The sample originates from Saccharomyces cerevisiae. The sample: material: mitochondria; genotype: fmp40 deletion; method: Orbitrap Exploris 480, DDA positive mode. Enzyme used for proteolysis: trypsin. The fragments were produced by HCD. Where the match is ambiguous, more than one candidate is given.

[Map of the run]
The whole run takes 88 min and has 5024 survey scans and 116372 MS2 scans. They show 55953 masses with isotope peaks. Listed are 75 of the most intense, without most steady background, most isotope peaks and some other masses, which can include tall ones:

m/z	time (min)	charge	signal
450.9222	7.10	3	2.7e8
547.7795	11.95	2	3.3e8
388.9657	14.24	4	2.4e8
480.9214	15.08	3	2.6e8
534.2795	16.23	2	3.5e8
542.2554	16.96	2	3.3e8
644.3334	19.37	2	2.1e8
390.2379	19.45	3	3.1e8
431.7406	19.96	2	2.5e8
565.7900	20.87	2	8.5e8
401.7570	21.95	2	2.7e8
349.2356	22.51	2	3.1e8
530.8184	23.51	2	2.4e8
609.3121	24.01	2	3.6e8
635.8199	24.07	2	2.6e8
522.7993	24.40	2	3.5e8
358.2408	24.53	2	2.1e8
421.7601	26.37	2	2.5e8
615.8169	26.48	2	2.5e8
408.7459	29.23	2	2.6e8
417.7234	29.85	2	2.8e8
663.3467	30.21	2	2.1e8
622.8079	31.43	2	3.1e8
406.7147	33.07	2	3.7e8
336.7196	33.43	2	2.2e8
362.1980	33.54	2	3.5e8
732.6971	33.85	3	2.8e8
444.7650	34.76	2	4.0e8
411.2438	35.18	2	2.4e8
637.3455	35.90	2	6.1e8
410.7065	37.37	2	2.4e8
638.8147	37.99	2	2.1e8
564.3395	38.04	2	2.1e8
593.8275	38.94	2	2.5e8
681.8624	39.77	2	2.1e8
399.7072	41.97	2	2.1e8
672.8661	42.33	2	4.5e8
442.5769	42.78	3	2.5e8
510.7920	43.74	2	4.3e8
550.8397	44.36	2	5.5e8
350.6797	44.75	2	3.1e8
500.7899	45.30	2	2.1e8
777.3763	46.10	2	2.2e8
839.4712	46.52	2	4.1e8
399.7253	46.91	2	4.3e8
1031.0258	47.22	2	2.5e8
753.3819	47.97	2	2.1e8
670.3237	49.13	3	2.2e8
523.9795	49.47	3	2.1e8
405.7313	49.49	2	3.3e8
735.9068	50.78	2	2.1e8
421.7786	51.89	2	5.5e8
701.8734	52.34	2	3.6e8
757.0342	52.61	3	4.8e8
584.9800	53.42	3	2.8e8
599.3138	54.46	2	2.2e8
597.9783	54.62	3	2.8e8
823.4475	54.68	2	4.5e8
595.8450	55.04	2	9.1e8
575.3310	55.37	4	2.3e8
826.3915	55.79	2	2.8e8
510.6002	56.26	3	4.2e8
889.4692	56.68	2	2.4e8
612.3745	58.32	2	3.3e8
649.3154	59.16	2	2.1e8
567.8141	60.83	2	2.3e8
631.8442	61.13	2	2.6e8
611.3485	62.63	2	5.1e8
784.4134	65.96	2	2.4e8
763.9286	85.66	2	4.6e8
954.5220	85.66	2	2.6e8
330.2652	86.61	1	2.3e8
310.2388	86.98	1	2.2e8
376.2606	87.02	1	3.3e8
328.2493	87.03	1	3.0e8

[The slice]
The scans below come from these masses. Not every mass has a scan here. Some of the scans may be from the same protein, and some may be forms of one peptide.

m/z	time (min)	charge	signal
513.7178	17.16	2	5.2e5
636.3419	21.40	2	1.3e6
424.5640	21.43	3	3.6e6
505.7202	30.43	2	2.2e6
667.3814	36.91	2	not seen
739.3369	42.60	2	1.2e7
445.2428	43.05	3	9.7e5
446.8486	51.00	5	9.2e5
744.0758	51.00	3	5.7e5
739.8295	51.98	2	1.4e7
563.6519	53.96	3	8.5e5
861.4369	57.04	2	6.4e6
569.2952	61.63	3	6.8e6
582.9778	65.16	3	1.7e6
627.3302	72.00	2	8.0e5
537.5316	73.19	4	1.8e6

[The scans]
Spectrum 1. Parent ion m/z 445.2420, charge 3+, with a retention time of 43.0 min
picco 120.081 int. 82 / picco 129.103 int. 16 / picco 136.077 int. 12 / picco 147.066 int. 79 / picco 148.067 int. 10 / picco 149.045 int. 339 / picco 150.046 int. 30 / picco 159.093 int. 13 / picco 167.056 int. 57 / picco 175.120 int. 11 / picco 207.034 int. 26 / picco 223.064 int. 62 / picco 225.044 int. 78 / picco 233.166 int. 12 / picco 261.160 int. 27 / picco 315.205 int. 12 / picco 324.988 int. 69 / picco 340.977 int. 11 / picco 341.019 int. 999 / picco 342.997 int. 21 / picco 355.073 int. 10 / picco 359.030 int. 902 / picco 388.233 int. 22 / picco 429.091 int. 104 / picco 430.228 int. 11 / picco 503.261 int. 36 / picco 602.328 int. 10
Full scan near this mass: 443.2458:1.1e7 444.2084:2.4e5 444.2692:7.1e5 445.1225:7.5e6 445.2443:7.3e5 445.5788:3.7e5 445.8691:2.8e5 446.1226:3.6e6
Likeliest peptide: DKLEVFVDGGVR (90%)
Protein: L-lactate dehydrogenase (cytochrome) (CYB2, P00175)
Matched peaks: imm. F (120.081) | y5 (503.261) | y4 (388.233) | y1 (175.120) | y6 (602.328)

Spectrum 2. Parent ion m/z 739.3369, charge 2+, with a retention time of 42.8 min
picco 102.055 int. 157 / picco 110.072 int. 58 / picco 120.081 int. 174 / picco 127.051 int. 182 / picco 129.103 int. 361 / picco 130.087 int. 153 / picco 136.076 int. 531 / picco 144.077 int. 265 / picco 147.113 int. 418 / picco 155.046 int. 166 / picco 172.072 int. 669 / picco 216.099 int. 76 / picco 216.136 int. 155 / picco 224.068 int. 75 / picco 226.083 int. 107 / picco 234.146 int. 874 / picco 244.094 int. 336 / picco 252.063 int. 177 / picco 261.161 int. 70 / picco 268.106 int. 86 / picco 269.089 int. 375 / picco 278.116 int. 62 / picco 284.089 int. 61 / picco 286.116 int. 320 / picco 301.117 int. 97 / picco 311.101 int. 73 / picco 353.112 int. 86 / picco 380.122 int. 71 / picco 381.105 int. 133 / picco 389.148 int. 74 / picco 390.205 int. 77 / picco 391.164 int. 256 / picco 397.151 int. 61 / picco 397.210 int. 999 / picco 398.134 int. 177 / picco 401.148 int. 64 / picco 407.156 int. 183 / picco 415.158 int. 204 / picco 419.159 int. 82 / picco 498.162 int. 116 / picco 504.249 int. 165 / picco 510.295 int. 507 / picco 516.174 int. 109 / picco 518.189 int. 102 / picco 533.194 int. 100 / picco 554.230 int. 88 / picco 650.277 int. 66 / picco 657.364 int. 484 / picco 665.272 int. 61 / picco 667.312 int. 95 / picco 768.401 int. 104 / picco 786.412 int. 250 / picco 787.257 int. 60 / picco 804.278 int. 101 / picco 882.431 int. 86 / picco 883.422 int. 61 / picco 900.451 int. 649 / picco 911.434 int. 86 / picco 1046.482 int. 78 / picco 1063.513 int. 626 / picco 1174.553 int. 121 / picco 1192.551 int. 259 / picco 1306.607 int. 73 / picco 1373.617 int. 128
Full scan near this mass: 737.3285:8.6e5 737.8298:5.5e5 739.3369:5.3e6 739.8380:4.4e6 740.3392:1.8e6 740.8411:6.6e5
Likeliest peptide: NGNEYNEFLYSK (99%)
Protein: Cytochrome b-c1 complex subunit 8, mitochondrial (QCR8, P08525)
Matched peaks: y3 (397.210) | y2 (234.146) | b2 (172.072) | y7 (900.451) | y8 (1063.513) | imm. Y (136.076) | y4 (510.295) | y5 (657.364) | y1 (147.113) | b3-NH3 (269.089) | y1-H2O (129.103) | int. NE (244.094) | b3 (286.116) | a2 (144.077) | y9 (1192.551) | int. NEF (391.164) | y6 (786.412) | b4 (415.158) | int. NEY (407.156) | b4-NH3 (398.134) | imm. F (120.081) | b2-NH3 (155.046) | int. NEFL (504.249) | imm. E (102.055) | y2-H2O (216.136) | y1-NH3 (130.087) | y9-H2O (1174.553) | int. NE-H2O (226.083) | y6-H2O (768.401) | b7-NH3 (804.278) | int. GNE (301.117) | int. YNEF (554.230) | b3-H2O (268.106) | y8-NH3 (1046.482) | int. EFL (390.205) | int. NE-CO (216.099) | int. NEY-H2O (389.148) | y10 (1306.607) | int. FL (261.161) | int. YN (278.116) | b4-H2O (397.151) | y7-NH3 (883.422)

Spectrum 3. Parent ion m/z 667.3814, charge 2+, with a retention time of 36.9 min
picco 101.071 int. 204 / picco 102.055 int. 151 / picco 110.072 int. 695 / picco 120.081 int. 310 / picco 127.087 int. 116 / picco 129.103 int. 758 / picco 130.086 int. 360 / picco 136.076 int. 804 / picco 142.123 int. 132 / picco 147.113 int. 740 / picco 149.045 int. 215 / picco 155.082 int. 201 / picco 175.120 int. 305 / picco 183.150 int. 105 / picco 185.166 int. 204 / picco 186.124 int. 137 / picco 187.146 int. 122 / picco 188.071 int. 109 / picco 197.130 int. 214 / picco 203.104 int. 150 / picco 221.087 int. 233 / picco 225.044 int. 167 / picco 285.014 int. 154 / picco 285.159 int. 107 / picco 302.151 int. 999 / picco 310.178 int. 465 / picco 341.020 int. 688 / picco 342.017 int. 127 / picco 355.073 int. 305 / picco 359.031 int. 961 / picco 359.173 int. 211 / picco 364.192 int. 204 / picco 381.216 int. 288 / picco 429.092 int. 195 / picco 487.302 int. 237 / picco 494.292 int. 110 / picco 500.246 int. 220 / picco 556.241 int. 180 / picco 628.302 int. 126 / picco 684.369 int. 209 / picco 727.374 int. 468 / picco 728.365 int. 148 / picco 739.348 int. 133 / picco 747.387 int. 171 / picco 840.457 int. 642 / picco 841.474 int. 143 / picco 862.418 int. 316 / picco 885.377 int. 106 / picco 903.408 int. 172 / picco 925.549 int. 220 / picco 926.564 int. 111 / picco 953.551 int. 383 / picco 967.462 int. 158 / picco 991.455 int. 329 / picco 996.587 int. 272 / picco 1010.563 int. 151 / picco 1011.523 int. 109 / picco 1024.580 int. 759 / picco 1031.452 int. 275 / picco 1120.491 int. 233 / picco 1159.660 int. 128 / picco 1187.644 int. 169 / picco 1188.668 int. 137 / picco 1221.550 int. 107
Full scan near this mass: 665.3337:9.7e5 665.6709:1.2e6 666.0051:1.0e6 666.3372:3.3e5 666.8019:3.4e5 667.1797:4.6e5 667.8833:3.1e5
Likeliest peptide: LRDDQVLLAYK (99%)
Protein: Cytochrome B pre-mRNA-processing protein 1 (CBP1, P07252)
Matched peaks: imm. Y (136.076) | b9 (1024.580) | y1-H2O (129.103) | y1 (147.113) | b7 (840.457) | b6 (727.374) | y2 (310.178) | b8 (953.551) | y1-NH3 (130.086) | y3 (381.216) | a9 (996.587) | a8 (925.549) | b4 (500.246) | imm. Q (101.071) | b6²⁺ (364.192) | b10 (1187.644) | b5 (628.302) | y4 (494.292)
Likely co-fragmented peptide: LTEEDMEAIGAR/2 at m/z 667.82, with y1 (175.120) | y5 (487.302) | y7 (747.387) | y9 (991.455) | y10 (1120.491) | y11 (1221.550)

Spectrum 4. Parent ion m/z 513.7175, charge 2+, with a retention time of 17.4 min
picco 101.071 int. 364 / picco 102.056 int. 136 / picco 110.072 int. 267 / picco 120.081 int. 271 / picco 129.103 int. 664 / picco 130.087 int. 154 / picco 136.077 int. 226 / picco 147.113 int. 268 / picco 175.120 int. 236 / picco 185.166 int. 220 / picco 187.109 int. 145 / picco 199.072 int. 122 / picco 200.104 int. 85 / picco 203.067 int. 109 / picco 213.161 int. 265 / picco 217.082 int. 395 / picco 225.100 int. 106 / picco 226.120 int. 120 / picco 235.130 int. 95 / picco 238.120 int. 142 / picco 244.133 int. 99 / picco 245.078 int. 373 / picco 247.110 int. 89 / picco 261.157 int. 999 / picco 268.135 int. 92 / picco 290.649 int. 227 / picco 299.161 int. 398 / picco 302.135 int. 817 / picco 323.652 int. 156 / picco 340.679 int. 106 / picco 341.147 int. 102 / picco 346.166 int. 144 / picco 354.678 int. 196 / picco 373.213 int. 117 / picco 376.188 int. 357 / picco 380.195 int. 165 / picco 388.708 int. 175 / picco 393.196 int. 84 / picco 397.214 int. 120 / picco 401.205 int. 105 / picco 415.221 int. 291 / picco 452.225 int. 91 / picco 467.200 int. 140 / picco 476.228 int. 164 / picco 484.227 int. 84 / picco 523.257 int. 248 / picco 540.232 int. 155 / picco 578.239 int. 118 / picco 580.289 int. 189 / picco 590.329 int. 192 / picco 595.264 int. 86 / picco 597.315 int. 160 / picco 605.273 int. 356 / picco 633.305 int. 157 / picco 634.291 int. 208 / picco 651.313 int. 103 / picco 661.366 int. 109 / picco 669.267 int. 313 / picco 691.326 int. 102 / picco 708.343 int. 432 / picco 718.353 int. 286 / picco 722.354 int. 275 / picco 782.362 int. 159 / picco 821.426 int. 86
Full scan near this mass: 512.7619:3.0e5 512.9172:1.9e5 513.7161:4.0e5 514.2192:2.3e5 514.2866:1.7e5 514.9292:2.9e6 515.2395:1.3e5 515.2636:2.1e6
Likeliest peptide: DEIEM[Oxidation]SMR (85%)
Protein: L-lactate dehydrogenase (cytochrome) (CYB2, P00175)
Matched peaks: a2 (217.082) | b2 (245.078) | y5-CH4SO (605.273) | y5 (669.267) | y1 (175.120) | y6 (782.362) | y4 (540.232) | imm. E (102.056) | y3 (393.196)

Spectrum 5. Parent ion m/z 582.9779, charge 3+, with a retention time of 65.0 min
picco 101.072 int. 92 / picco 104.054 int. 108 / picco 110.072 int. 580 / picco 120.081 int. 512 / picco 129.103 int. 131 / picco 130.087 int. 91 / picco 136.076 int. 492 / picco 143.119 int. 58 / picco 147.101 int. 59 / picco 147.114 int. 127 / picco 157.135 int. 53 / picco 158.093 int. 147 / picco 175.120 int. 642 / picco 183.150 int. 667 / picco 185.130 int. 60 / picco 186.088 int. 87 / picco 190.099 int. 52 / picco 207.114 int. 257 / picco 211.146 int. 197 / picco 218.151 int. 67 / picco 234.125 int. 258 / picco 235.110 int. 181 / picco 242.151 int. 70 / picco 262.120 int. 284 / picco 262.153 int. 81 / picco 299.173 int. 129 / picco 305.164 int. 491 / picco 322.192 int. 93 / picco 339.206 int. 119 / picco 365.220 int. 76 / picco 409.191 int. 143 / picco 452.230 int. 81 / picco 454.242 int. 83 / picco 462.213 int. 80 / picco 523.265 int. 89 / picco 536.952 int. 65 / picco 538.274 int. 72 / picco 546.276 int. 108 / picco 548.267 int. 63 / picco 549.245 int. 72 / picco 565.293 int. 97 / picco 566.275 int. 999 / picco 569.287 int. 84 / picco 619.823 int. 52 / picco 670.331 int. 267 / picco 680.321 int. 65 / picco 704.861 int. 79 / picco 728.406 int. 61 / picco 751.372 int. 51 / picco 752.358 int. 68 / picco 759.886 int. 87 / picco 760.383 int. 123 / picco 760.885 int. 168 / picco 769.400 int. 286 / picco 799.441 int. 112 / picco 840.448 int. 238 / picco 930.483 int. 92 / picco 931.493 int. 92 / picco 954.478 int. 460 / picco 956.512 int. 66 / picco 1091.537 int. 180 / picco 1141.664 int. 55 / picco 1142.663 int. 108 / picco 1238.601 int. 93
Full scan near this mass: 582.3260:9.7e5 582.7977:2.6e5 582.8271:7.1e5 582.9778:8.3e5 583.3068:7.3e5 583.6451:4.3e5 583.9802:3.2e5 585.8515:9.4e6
Likeliest peptide: PLQGIFHNAVFNSFR (99%)
Protein: Cytochrome b-c1 complex subunit 8, mitochondrial (QCR8, P08525)
Matched peaks: a2 (183.150) | y1 (175.120) | imm. H (110.072) | imm. F (120.081) | y2-NH3 (305.164) | y8 (954.478) | y6 (769.400) | int. FN (262.120) | y5 (670.331) | int. FN-CO (234.125) | int. SF-CO (207.114) | y7 (840.448) | b2 (211.146) | int. SF (235.110) | y9 (1091.537) | y13-NH3²⁺ M+1 (760.885) | y1-NH3 (158.093) | int. LQG (299.173) | y13-NH3²⁺ (760.383) | b3 (339.206) | y9²⁺ (546.276) | y10 (1238.601) | y2 (322.192) | imm. Q (101.072) | y4 (523.265) | int. QG (186.088) | y13-H2O²⁺ (759.886) | b8²⁺ (454.242) | y12²⁺ (704.861) | int. LQ (242.151)

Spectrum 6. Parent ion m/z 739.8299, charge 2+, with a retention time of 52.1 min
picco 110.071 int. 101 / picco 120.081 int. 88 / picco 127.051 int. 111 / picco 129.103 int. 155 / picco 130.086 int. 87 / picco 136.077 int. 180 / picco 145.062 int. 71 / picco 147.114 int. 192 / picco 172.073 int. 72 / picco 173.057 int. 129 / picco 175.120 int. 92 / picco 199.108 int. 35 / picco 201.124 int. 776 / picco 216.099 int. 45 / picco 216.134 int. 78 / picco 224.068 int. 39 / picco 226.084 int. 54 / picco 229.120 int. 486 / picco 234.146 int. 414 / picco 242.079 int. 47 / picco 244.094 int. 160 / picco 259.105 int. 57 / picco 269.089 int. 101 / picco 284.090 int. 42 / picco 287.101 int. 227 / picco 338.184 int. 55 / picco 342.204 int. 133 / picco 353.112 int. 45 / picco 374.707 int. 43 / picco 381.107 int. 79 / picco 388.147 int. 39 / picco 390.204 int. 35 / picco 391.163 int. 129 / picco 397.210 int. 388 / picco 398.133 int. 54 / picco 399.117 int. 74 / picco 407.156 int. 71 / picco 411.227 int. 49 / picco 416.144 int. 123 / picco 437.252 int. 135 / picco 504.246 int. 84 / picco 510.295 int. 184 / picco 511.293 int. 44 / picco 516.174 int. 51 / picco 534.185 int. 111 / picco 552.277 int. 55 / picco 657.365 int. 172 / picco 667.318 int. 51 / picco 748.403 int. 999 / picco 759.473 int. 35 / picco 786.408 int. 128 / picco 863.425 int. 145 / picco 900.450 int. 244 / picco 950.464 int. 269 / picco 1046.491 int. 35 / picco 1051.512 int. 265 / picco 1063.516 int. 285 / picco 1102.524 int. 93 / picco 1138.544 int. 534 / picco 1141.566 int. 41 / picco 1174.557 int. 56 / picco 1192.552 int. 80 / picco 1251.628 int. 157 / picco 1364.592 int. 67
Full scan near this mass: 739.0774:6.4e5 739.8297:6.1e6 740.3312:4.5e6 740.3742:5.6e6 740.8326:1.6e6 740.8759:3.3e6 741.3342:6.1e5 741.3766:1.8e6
Relative to scan 2, this peptide measures about 0.99 Da heavier. Recurring here: scan 2's y2, y3, y4, y5, y6, y7, y8 and y9. Moved by the same mass: that scan's b2 to 173.057, b3 to 287.101, b4 to 416.144.
Likeliest peptide: N[Deamidated]GNEYNEFLYSK (90%); alternatively NGN[Deamidated]EYNEFLYSK (10%)
Protein: Cytochrome b-c1 complex subunit 8, mitochondrial (QCR8, P08525)
Matched peaks for the leading candidate: y2 (234.146) | y3 (397.210) | y8 (1063.516) | y7 (900.450) | b3 (287.101) | y1 (147.114) | y4 (510.295) | imm. Y (136.077) | y5 (657.365) | y1-H2O (129.103) | b2 (173.057) | int. NEF (391.163) | y6 (786.408) | b4 (416.144) | b3-H2O (269.089) | imm. F (120.081) | y1-NH3 (130.086) | int. NEFL (504.246) | y9 (1192.552) | y2-H2O (216.134) | b4-NH3 (399.117) | a2 (145.062) | int. NEY (407.156) | a3 (259.105) | y9-H2O (1174.557) | b4-H2O (398.133) | a4 (388.147) | y8-NH3 (1046.491) | int. EFL (390.204)

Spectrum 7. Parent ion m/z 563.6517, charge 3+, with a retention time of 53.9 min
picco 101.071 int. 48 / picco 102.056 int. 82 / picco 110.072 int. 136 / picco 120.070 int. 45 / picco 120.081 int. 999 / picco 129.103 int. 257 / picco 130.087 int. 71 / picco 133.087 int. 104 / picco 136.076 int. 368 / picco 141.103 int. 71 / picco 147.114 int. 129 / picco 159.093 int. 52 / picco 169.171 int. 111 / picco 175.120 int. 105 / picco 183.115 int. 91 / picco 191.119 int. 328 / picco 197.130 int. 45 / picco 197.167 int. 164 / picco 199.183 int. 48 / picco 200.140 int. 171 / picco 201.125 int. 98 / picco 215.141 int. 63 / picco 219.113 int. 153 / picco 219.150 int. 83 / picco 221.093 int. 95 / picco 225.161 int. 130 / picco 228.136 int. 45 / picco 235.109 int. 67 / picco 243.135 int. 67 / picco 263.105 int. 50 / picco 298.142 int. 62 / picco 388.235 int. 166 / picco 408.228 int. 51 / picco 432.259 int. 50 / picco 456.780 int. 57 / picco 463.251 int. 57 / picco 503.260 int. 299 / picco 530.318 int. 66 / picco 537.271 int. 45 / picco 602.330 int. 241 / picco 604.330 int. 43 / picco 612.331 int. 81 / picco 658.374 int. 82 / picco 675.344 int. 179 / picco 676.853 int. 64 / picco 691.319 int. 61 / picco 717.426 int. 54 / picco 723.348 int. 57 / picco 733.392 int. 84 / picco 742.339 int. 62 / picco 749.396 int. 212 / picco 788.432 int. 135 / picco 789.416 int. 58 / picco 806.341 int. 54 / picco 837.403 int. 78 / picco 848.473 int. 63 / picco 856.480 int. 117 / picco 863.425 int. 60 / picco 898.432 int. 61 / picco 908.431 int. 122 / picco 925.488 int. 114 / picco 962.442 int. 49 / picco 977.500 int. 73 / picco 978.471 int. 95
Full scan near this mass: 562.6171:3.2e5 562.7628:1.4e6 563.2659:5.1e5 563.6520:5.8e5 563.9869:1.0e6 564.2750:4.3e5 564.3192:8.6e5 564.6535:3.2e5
Compared with scan 1, the neutral mass is about 355.23 Da heavier. The peaks in common include that scan's y1, y4, y5 and y6.
Likeliest peptide: NLKDKLEVFVDGGVR (99%)
Protein: L-lactate dehydrogenase (cytochrome) (CYB2, P00175)
Matched peaks: imm. F (120.081) | y5 (503.260) | y6 (602.330) | y7 (749.396) | a2 (200.140) | y4 (388.235) | y1 (175.120) | imm. E (102.056) | y9 (977.500) | y8 (848.473) | b2 (228.136)

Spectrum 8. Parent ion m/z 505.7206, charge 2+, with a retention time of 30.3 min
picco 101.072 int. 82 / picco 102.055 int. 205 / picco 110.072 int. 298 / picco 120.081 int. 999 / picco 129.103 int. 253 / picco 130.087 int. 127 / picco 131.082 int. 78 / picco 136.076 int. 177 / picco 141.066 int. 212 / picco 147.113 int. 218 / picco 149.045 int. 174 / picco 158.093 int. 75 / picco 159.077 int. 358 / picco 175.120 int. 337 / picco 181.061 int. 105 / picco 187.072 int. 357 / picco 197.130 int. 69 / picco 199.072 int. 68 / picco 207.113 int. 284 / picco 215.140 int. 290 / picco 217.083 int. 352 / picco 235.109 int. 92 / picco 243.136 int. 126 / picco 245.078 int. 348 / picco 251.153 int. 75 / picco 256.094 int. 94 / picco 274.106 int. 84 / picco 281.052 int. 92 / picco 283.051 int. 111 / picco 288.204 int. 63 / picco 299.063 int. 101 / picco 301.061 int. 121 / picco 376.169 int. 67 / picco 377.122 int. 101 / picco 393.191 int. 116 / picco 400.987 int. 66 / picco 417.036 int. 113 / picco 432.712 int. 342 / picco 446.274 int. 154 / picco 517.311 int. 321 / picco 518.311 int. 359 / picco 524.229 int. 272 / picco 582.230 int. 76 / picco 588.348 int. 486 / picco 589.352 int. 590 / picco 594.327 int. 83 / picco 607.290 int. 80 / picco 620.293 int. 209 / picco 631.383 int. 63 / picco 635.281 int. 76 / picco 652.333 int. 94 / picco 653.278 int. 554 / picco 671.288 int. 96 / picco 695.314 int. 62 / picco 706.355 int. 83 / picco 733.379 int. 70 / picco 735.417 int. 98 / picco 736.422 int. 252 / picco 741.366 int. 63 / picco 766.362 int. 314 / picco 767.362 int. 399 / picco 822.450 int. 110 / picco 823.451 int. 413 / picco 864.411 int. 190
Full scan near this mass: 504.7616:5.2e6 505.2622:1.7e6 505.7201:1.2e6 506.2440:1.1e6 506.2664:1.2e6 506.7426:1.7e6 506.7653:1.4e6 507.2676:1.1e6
Relative to scan 4, the neutral mass is about 15.99 Da lighter. The peaks in common include that scan's b2, y1 and y3. Shifted by that mass: scan 4's y4 to 524.229, y5 to 653.278, y6 to 766.362.
Likeliest peptide: DEIEMSMR (99%)
Protein: L-lactate dehydrogenase (cytochrome) (CYB2, P00175)
Matched peaks: y5 (653.278) | a2 (217.083) | b2 (245.078) | y1 (175.120) | y6 (766.362) | y4 (524.229) | imm. E (102.055) | y3 (393.191) | y1-NH3 (158.093) | y3-NH3 (376.169)

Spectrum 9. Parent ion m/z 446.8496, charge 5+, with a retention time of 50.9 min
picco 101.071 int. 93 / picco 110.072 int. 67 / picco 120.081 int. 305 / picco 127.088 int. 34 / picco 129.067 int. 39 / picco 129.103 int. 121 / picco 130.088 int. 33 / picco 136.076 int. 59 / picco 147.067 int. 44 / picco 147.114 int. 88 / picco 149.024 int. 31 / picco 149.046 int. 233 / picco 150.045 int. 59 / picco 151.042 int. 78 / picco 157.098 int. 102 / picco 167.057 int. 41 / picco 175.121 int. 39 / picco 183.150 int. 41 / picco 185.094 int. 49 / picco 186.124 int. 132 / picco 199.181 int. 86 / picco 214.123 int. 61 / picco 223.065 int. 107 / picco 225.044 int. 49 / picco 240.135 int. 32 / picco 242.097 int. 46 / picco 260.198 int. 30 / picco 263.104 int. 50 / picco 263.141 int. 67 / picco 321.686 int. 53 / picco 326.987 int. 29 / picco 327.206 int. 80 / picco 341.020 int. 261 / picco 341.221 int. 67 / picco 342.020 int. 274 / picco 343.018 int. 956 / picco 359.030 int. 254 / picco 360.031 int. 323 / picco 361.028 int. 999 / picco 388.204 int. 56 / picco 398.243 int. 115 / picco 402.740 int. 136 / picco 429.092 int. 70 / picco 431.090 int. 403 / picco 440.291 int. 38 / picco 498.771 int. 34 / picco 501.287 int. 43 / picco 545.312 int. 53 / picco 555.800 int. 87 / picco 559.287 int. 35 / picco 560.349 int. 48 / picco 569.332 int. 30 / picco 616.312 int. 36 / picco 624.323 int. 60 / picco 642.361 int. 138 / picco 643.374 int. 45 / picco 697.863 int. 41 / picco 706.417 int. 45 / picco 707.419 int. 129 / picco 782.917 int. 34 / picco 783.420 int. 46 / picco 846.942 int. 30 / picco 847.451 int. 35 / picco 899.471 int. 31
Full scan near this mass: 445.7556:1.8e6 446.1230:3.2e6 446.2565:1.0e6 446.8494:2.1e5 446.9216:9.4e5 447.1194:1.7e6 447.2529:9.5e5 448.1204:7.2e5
Likeliest peptide: AQKPLQGIFHNAVFNSFRR (85%)
Protein: Cytochrome b-c1 complex subunit 8, mitochondrial (QCR8, P08525)
Matched peaks: imm. F (120.081) | imm. Q (101.071) | y9²⁺ (555.800) | imm. H (110.072) | y10²⁺ (624.323) | y13²⁺ M+1 (783.420) | y11²⁺ (697.863) | y1 (175.121) | y14²⁺ M+1 (847.451) | y13²⁺ (782.917) | y8²⁺ (498.771) | y14²⁺ (846.942)

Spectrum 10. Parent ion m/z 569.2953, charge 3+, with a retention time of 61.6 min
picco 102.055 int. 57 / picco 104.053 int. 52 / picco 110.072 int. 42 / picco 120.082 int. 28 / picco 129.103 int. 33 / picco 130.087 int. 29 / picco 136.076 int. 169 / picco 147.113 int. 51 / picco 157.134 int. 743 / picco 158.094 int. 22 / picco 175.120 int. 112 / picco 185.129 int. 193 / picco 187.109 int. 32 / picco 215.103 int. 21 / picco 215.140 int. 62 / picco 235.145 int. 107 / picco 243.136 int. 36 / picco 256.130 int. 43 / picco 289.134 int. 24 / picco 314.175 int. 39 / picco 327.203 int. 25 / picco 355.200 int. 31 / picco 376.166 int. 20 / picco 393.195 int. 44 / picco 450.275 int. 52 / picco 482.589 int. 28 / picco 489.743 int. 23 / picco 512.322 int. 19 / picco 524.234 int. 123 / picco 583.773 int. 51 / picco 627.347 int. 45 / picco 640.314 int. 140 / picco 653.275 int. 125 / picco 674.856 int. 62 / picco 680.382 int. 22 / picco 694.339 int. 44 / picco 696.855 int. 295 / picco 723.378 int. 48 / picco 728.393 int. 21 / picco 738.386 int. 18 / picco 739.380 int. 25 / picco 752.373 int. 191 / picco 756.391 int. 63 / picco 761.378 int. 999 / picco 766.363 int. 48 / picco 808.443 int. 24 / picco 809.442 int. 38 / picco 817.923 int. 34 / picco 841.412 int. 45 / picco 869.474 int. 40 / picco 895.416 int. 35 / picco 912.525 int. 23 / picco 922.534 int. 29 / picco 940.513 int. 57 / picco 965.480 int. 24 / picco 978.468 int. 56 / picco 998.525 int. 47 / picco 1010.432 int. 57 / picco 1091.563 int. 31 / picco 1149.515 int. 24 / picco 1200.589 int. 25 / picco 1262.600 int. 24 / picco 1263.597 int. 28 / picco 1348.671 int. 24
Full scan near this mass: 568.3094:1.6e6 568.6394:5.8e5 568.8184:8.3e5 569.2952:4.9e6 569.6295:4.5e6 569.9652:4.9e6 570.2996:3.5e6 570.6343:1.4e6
Against scan 8, this peptide measures about 695.44 Da heavier. Shared peaks include scan 8's y1, y3, y4, y5 and y6. Moved by the same mass: that scan's b2 to 940.513 (b8 here).
Likeliest peptide: AIEILRDEIEMSMR (99%)
Protein: L-lactate dehydrogenase (cytochrome) (CYB2, P00175)
Matched peaks: y12²⁺ (761.378) | a2 (157.134) | y11²⁺ (696.855) | b2 (185.129) | y12-H2O²⁺ (752.373) | y10²⁺ (640.314) | y5 (653.275) | y4 (524.234) | y1 (175.120) | int. IE-CO (215.140) | y8 (1010.432) | imm. E (102.055) | b8 (940.513) | imm. M (104.053) | y9²⁺ (583.773) | y6 (766.363) | y3 (393.195) | b3 (314.175) | int. IE (243.136) | y7 (895.416) | y13²⁺ (817.923) | y10-NH3 M+1 (1263.597) | y9-NH3 (1149.515) | y10-NH3 (1262.600) | y2-NH3 (289.134) | a8 (912.525) | y1-NH3 (158.094) | y3-NH3 (376.166) | int. EILR (512.322)
Likely co-fragmented peptide: VYPSAVLHFEDFGVK/3 at m/z 569.97, with y1 (147.113) | y4 (450.275) | y6 (694.339) | y7 (841.412) | y8 (978.468) | y9 (1091.563)

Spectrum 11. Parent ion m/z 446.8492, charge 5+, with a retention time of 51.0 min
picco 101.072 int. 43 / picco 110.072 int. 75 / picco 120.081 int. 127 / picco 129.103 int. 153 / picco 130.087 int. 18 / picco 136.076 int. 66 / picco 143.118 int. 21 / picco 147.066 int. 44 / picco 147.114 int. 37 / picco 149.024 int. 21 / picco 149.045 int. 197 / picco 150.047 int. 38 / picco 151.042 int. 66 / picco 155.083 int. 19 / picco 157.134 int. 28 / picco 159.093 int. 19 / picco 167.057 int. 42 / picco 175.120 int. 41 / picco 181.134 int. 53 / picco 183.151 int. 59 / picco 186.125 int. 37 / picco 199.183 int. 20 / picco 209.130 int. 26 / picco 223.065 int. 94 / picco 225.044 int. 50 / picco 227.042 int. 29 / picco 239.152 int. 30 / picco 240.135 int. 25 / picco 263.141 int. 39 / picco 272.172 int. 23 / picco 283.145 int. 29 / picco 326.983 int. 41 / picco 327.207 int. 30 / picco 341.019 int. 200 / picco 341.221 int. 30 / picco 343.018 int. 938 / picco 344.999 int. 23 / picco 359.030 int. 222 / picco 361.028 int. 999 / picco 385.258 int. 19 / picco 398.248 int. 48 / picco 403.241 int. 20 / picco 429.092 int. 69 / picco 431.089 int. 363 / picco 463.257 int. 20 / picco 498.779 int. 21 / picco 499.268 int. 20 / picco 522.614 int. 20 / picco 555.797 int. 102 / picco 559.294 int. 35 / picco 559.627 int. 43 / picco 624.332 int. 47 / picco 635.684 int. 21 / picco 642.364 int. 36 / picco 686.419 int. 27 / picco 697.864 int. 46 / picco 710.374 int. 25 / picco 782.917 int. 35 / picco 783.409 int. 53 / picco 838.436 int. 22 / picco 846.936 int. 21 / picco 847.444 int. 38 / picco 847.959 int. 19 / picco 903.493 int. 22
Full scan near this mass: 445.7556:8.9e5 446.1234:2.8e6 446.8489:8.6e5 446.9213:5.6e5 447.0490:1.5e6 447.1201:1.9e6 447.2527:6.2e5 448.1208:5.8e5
The same precursor as scan 9 and at about the same time. Recurring here: scan 9's y1, y8²⁺, y9²⁺, y10²⁺, y11²⁺, y13²⁺ and y14²⁺.
Likeliest peptide: AQKPLQGIFHNAVFNSFRR (90%)
Protein: Cytochrome b-c1 complex subunit 8, mitochondrial (QCR8, P08525)
Matched peaks: imm. F (120.081) | y9²⁺ (555.797) | imm. H (110.072) | y10²⁺ (624.332) | y11²⁺ (697.864) | imm. Q (101.072) | y1 (175.120) | y14²⁺ M+1 (847.444) | y13²⁺ (782.917) | y15²⁺ (903.493) | y14-NH3²⁺ (838.436) | y14²⁺ (846.936) | y8²⁺ (498.779) | y7²⁺ (463.257)

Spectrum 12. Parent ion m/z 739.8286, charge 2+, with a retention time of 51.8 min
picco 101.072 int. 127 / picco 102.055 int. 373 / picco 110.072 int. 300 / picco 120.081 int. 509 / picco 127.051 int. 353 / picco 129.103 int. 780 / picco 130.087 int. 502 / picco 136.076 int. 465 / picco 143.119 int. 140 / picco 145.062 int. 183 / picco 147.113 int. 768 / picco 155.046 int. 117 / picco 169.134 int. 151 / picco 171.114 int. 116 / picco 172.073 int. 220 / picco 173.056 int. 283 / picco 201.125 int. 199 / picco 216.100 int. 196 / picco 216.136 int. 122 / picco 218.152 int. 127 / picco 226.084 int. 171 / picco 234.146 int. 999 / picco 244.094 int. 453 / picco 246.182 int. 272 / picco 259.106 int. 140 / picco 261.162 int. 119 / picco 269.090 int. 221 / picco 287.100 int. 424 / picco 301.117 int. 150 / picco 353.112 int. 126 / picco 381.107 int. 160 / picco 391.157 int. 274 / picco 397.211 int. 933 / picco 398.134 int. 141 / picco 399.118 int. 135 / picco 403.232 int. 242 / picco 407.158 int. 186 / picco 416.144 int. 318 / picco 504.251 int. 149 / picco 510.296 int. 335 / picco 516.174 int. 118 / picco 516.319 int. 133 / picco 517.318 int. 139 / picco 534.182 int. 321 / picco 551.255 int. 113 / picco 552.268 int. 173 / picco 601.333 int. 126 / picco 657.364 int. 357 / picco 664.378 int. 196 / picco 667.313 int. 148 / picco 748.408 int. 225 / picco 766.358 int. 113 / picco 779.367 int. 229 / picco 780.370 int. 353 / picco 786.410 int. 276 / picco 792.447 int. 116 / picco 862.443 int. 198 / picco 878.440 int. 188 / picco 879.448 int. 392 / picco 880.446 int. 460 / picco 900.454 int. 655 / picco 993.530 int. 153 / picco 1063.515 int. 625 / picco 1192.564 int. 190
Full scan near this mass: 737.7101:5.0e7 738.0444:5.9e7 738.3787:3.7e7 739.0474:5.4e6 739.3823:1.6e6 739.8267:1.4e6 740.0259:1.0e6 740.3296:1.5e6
The same precursor as scan 6 and at about the same time. Shared peaks include that scan's y2, y3, y4, y5, y6, y7, y8 and y9.
Likeliest peptide: N[Deamidated]GNEYNEFLYSK (80%); alternatively NGN[Deamidated]EYNEFLYSK (20%)
Protein: Cytochrome b-c1 complex subunit 8, mitochondrial (QCR8, P08525)
Matched peaks for the leading candidate: y2 (234.146) | y3 (397.211) | y1-H2O (129.103) | y1 (147.113) | y7 (900.454) | y8 (1063.515) | imm. F (120.081) | y1-NH3 (130.087) | imm. Y (136.076) | int. NE (244.094) | b3 (287.100) | imm. E (102.055) | y5 (657.364) | y4 (510.296) | b4 (416.144) | b2 (173.056) | y6 (786.410) | b3-H2O (269.090) | int. GN (172.073) | int. NE-CO (216.100) | y9 (1192.564) | int. NEY (407.158) | a2 (145.062) | int. NE-H2O (226.084) | int. GNE (301.117) | int. NEFL (504.251) | b4-H2O (398.134) | a3 (259.106) | b4-NH3 (399.118) | y2-H2O (216.136) | int. FL (261.162) | b2-H2O (155.046)

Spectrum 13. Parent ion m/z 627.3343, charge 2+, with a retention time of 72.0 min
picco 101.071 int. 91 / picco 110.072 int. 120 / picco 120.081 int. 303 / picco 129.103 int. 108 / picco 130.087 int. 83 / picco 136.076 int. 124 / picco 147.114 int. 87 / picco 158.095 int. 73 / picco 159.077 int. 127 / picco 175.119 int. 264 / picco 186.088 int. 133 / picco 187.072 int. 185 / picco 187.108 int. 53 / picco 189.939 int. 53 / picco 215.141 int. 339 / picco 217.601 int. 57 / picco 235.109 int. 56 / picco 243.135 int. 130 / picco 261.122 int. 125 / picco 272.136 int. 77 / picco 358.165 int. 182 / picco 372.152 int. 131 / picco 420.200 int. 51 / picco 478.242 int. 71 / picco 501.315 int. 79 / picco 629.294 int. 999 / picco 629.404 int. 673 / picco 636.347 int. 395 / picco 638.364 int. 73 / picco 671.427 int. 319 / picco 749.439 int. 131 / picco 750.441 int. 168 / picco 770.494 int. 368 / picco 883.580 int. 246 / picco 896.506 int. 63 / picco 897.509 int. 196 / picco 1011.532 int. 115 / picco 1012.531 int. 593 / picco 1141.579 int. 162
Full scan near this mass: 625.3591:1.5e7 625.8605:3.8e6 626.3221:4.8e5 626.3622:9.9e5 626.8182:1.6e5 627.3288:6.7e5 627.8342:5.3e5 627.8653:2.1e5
Likeliest peptide: IEDFISFINR (99%)
Protein: Cytochrome B pre-mRNA-processing protein 1 (CBP1, P07252)
Matched peaks: y5 (636.347) | a2 (215.141) | imm. F (120.081) | y1 (175.119) | b3 (358.165) | y6 (749.439) | b2 (243.135) | y8 (1011.532) | y2-NH3 (272.136) | y1-NH3 (158.095) | y7 (896.506)

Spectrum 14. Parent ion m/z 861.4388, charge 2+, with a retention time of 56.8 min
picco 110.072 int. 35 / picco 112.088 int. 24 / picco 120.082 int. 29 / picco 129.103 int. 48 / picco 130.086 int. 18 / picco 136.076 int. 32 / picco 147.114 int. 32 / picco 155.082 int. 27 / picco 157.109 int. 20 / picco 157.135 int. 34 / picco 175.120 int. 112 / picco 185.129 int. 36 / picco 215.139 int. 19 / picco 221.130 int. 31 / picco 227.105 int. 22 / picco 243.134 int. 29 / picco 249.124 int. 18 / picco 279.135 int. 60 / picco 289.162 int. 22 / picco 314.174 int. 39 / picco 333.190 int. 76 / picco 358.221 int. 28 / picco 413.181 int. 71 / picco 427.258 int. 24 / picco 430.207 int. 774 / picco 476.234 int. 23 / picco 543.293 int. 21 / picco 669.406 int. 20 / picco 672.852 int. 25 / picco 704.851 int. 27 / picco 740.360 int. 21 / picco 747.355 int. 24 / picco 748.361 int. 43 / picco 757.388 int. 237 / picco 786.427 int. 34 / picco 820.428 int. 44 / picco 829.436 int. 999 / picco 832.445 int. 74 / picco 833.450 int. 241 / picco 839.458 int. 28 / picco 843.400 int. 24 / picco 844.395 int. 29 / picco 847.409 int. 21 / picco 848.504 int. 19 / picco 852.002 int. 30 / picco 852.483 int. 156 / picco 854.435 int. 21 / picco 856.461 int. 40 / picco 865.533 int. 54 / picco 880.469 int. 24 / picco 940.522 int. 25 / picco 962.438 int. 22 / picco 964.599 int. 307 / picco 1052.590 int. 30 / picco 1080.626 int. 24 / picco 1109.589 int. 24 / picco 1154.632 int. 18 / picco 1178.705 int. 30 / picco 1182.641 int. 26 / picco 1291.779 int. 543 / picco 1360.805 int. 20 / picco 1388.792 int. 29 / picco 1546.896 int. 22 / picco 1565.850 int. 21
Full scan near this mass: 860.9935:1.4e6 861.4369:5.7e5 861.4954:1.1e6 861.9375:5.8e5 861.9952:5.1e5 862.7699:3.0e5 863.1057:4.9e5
Against scan 10, the neutral mass is about 16.00 Da heavier. Shared peaks include scan 10's b2, b3, b8 and y1. Moved by the same mass, divided by the ion's charge: scan 10's y11²⁺ to 704.851.
Likeliest peptide: AIEILRDEIEM[Oxidation]SMR (60%); alternatively AIEILRDEIEMSM[Oxidation]R (30%)
Protein: L-lactate dehydrogenase (cytochrome) (CYB2, P00175)
Matched peaks for the leading candidate: precursor-CH4SO²⁺ (829.436) | y1 (175.120) | b3 (314.174) | b2 (185.129) | a2 (157.135) | y11²⁺ (704.851) | b10 (1182.641) | b8 (940.522) | y11-CH4SO²⁺ (672.852) | b4 (427.258) | imm. R-NH3 (112.088) | y4-CH4SO (476.234) | y1-H2O (157.109)

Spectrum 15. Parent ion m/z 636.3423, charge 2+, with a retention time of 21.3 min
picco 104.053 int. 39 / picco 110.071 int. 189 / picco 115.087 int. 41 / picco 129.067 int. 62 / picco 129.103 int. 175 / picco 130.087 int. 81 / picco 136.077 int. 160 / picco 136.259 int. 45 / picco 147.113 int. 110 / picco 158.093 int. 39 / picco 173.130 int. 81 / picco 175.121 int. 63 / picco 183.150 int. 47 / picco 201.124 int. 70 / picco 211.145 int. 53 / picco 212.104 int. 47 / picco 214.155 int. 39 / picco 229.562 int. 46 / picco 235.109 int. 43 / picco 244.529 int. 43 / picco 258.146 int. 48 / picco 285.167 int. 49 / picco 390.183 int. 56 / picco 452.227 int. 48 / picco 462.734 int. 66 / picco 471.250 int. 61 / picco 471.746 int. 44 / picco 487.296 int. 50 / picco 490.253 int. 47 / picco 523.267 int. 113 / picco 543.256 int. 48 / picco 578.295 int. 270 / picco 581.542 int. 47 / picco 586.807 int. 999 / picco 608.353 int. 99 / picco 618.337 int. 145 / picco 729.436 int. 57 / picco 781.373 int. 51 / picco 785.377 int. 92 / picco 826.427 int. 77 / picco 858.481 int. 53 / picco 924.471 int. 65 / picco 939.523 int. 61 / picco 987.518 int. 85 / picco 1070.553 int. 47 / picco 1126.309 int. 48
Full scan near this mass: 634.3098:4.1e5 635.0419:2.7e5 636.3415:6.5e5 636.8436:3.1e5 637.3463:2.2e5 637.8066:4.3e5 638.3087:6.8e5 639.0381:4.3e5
Likeliest peptide: AGREELERVNV (99%)
Protein: Cytochrome b-c1 complex subunit 8, mitochondrial (QCR8, P08525)
Matched peaks: b7 (785.377) | y8 (987.518) | b8-NH3²⁺ (462.734) | b8-NH3 (924.471) | b2 (129.067) | b8²⁺ (471.250) | y6 (729.436) | y7 (858.481) | y4 (487.296) | b3 (285.167) | b5 (543.256)

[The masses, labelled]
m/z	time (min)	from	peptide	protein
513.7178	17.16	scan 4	DEIEM[Oxidation]SMR	CYB2
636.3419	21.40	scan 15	AGREELERVNV	QCR8
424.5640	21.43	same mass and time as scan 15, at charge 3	AGREELERVNV	QCR8
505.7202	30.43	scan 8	DEIEMSMR	CYB2
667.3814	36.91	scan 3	LRDDQVLLAYK	CBP1
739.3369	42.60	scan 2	NGNEYNEFLYSK	QCR8
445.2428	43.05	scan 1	DKLEVFVDGGVR	CYB2
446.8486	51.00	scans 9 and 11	AQKPLQGIFHNAVFNSFRR	QCR8
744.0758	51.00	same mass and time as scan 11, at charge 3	AQKPLQGIFHNAVFNSFRR	QCR8
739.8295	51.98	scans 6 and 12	N[Deamidated]GNEYNEFLYSK (site uncertain)	QCR8
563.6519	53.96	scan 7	NLKDKLEVFVDGGVR	CYB2
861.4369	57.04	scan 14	AIEILRDEIEM[Oxidation]SMR (site uncertain)	CYB2
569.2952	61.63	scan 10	AIEILRDEIEMSMR	CYB2
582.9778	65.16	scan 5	PLQGIFHNAVFNSFR	QCR8
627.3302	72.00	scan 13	IEDFISFINR	CBP1
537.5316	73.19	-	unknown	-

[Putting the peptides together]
- Scans 1, 4, 7, 8, 10 and 14: 4 peptides of L-lactate dehydrogenase (cytochrome) (CYB2, P00175). These scans cover residues 479-493 and 530-543 of its 591 residues.
- Scans 2, 5, 6, 9, 11, 12 and 15: 4 peptides of Cytochrome b-c1 complex subunit 8, mitochondrial (QCR8, P08525). These scans cover residues 33-51 and 72-94 of its 94 residues.
- Scans 3 and 13: 2 peptides of Cytochrome B pre-mRNA-processing protein 1 (CBP1, P07252). These scans cover residues 87-96 and 266-276 of its 654 residues.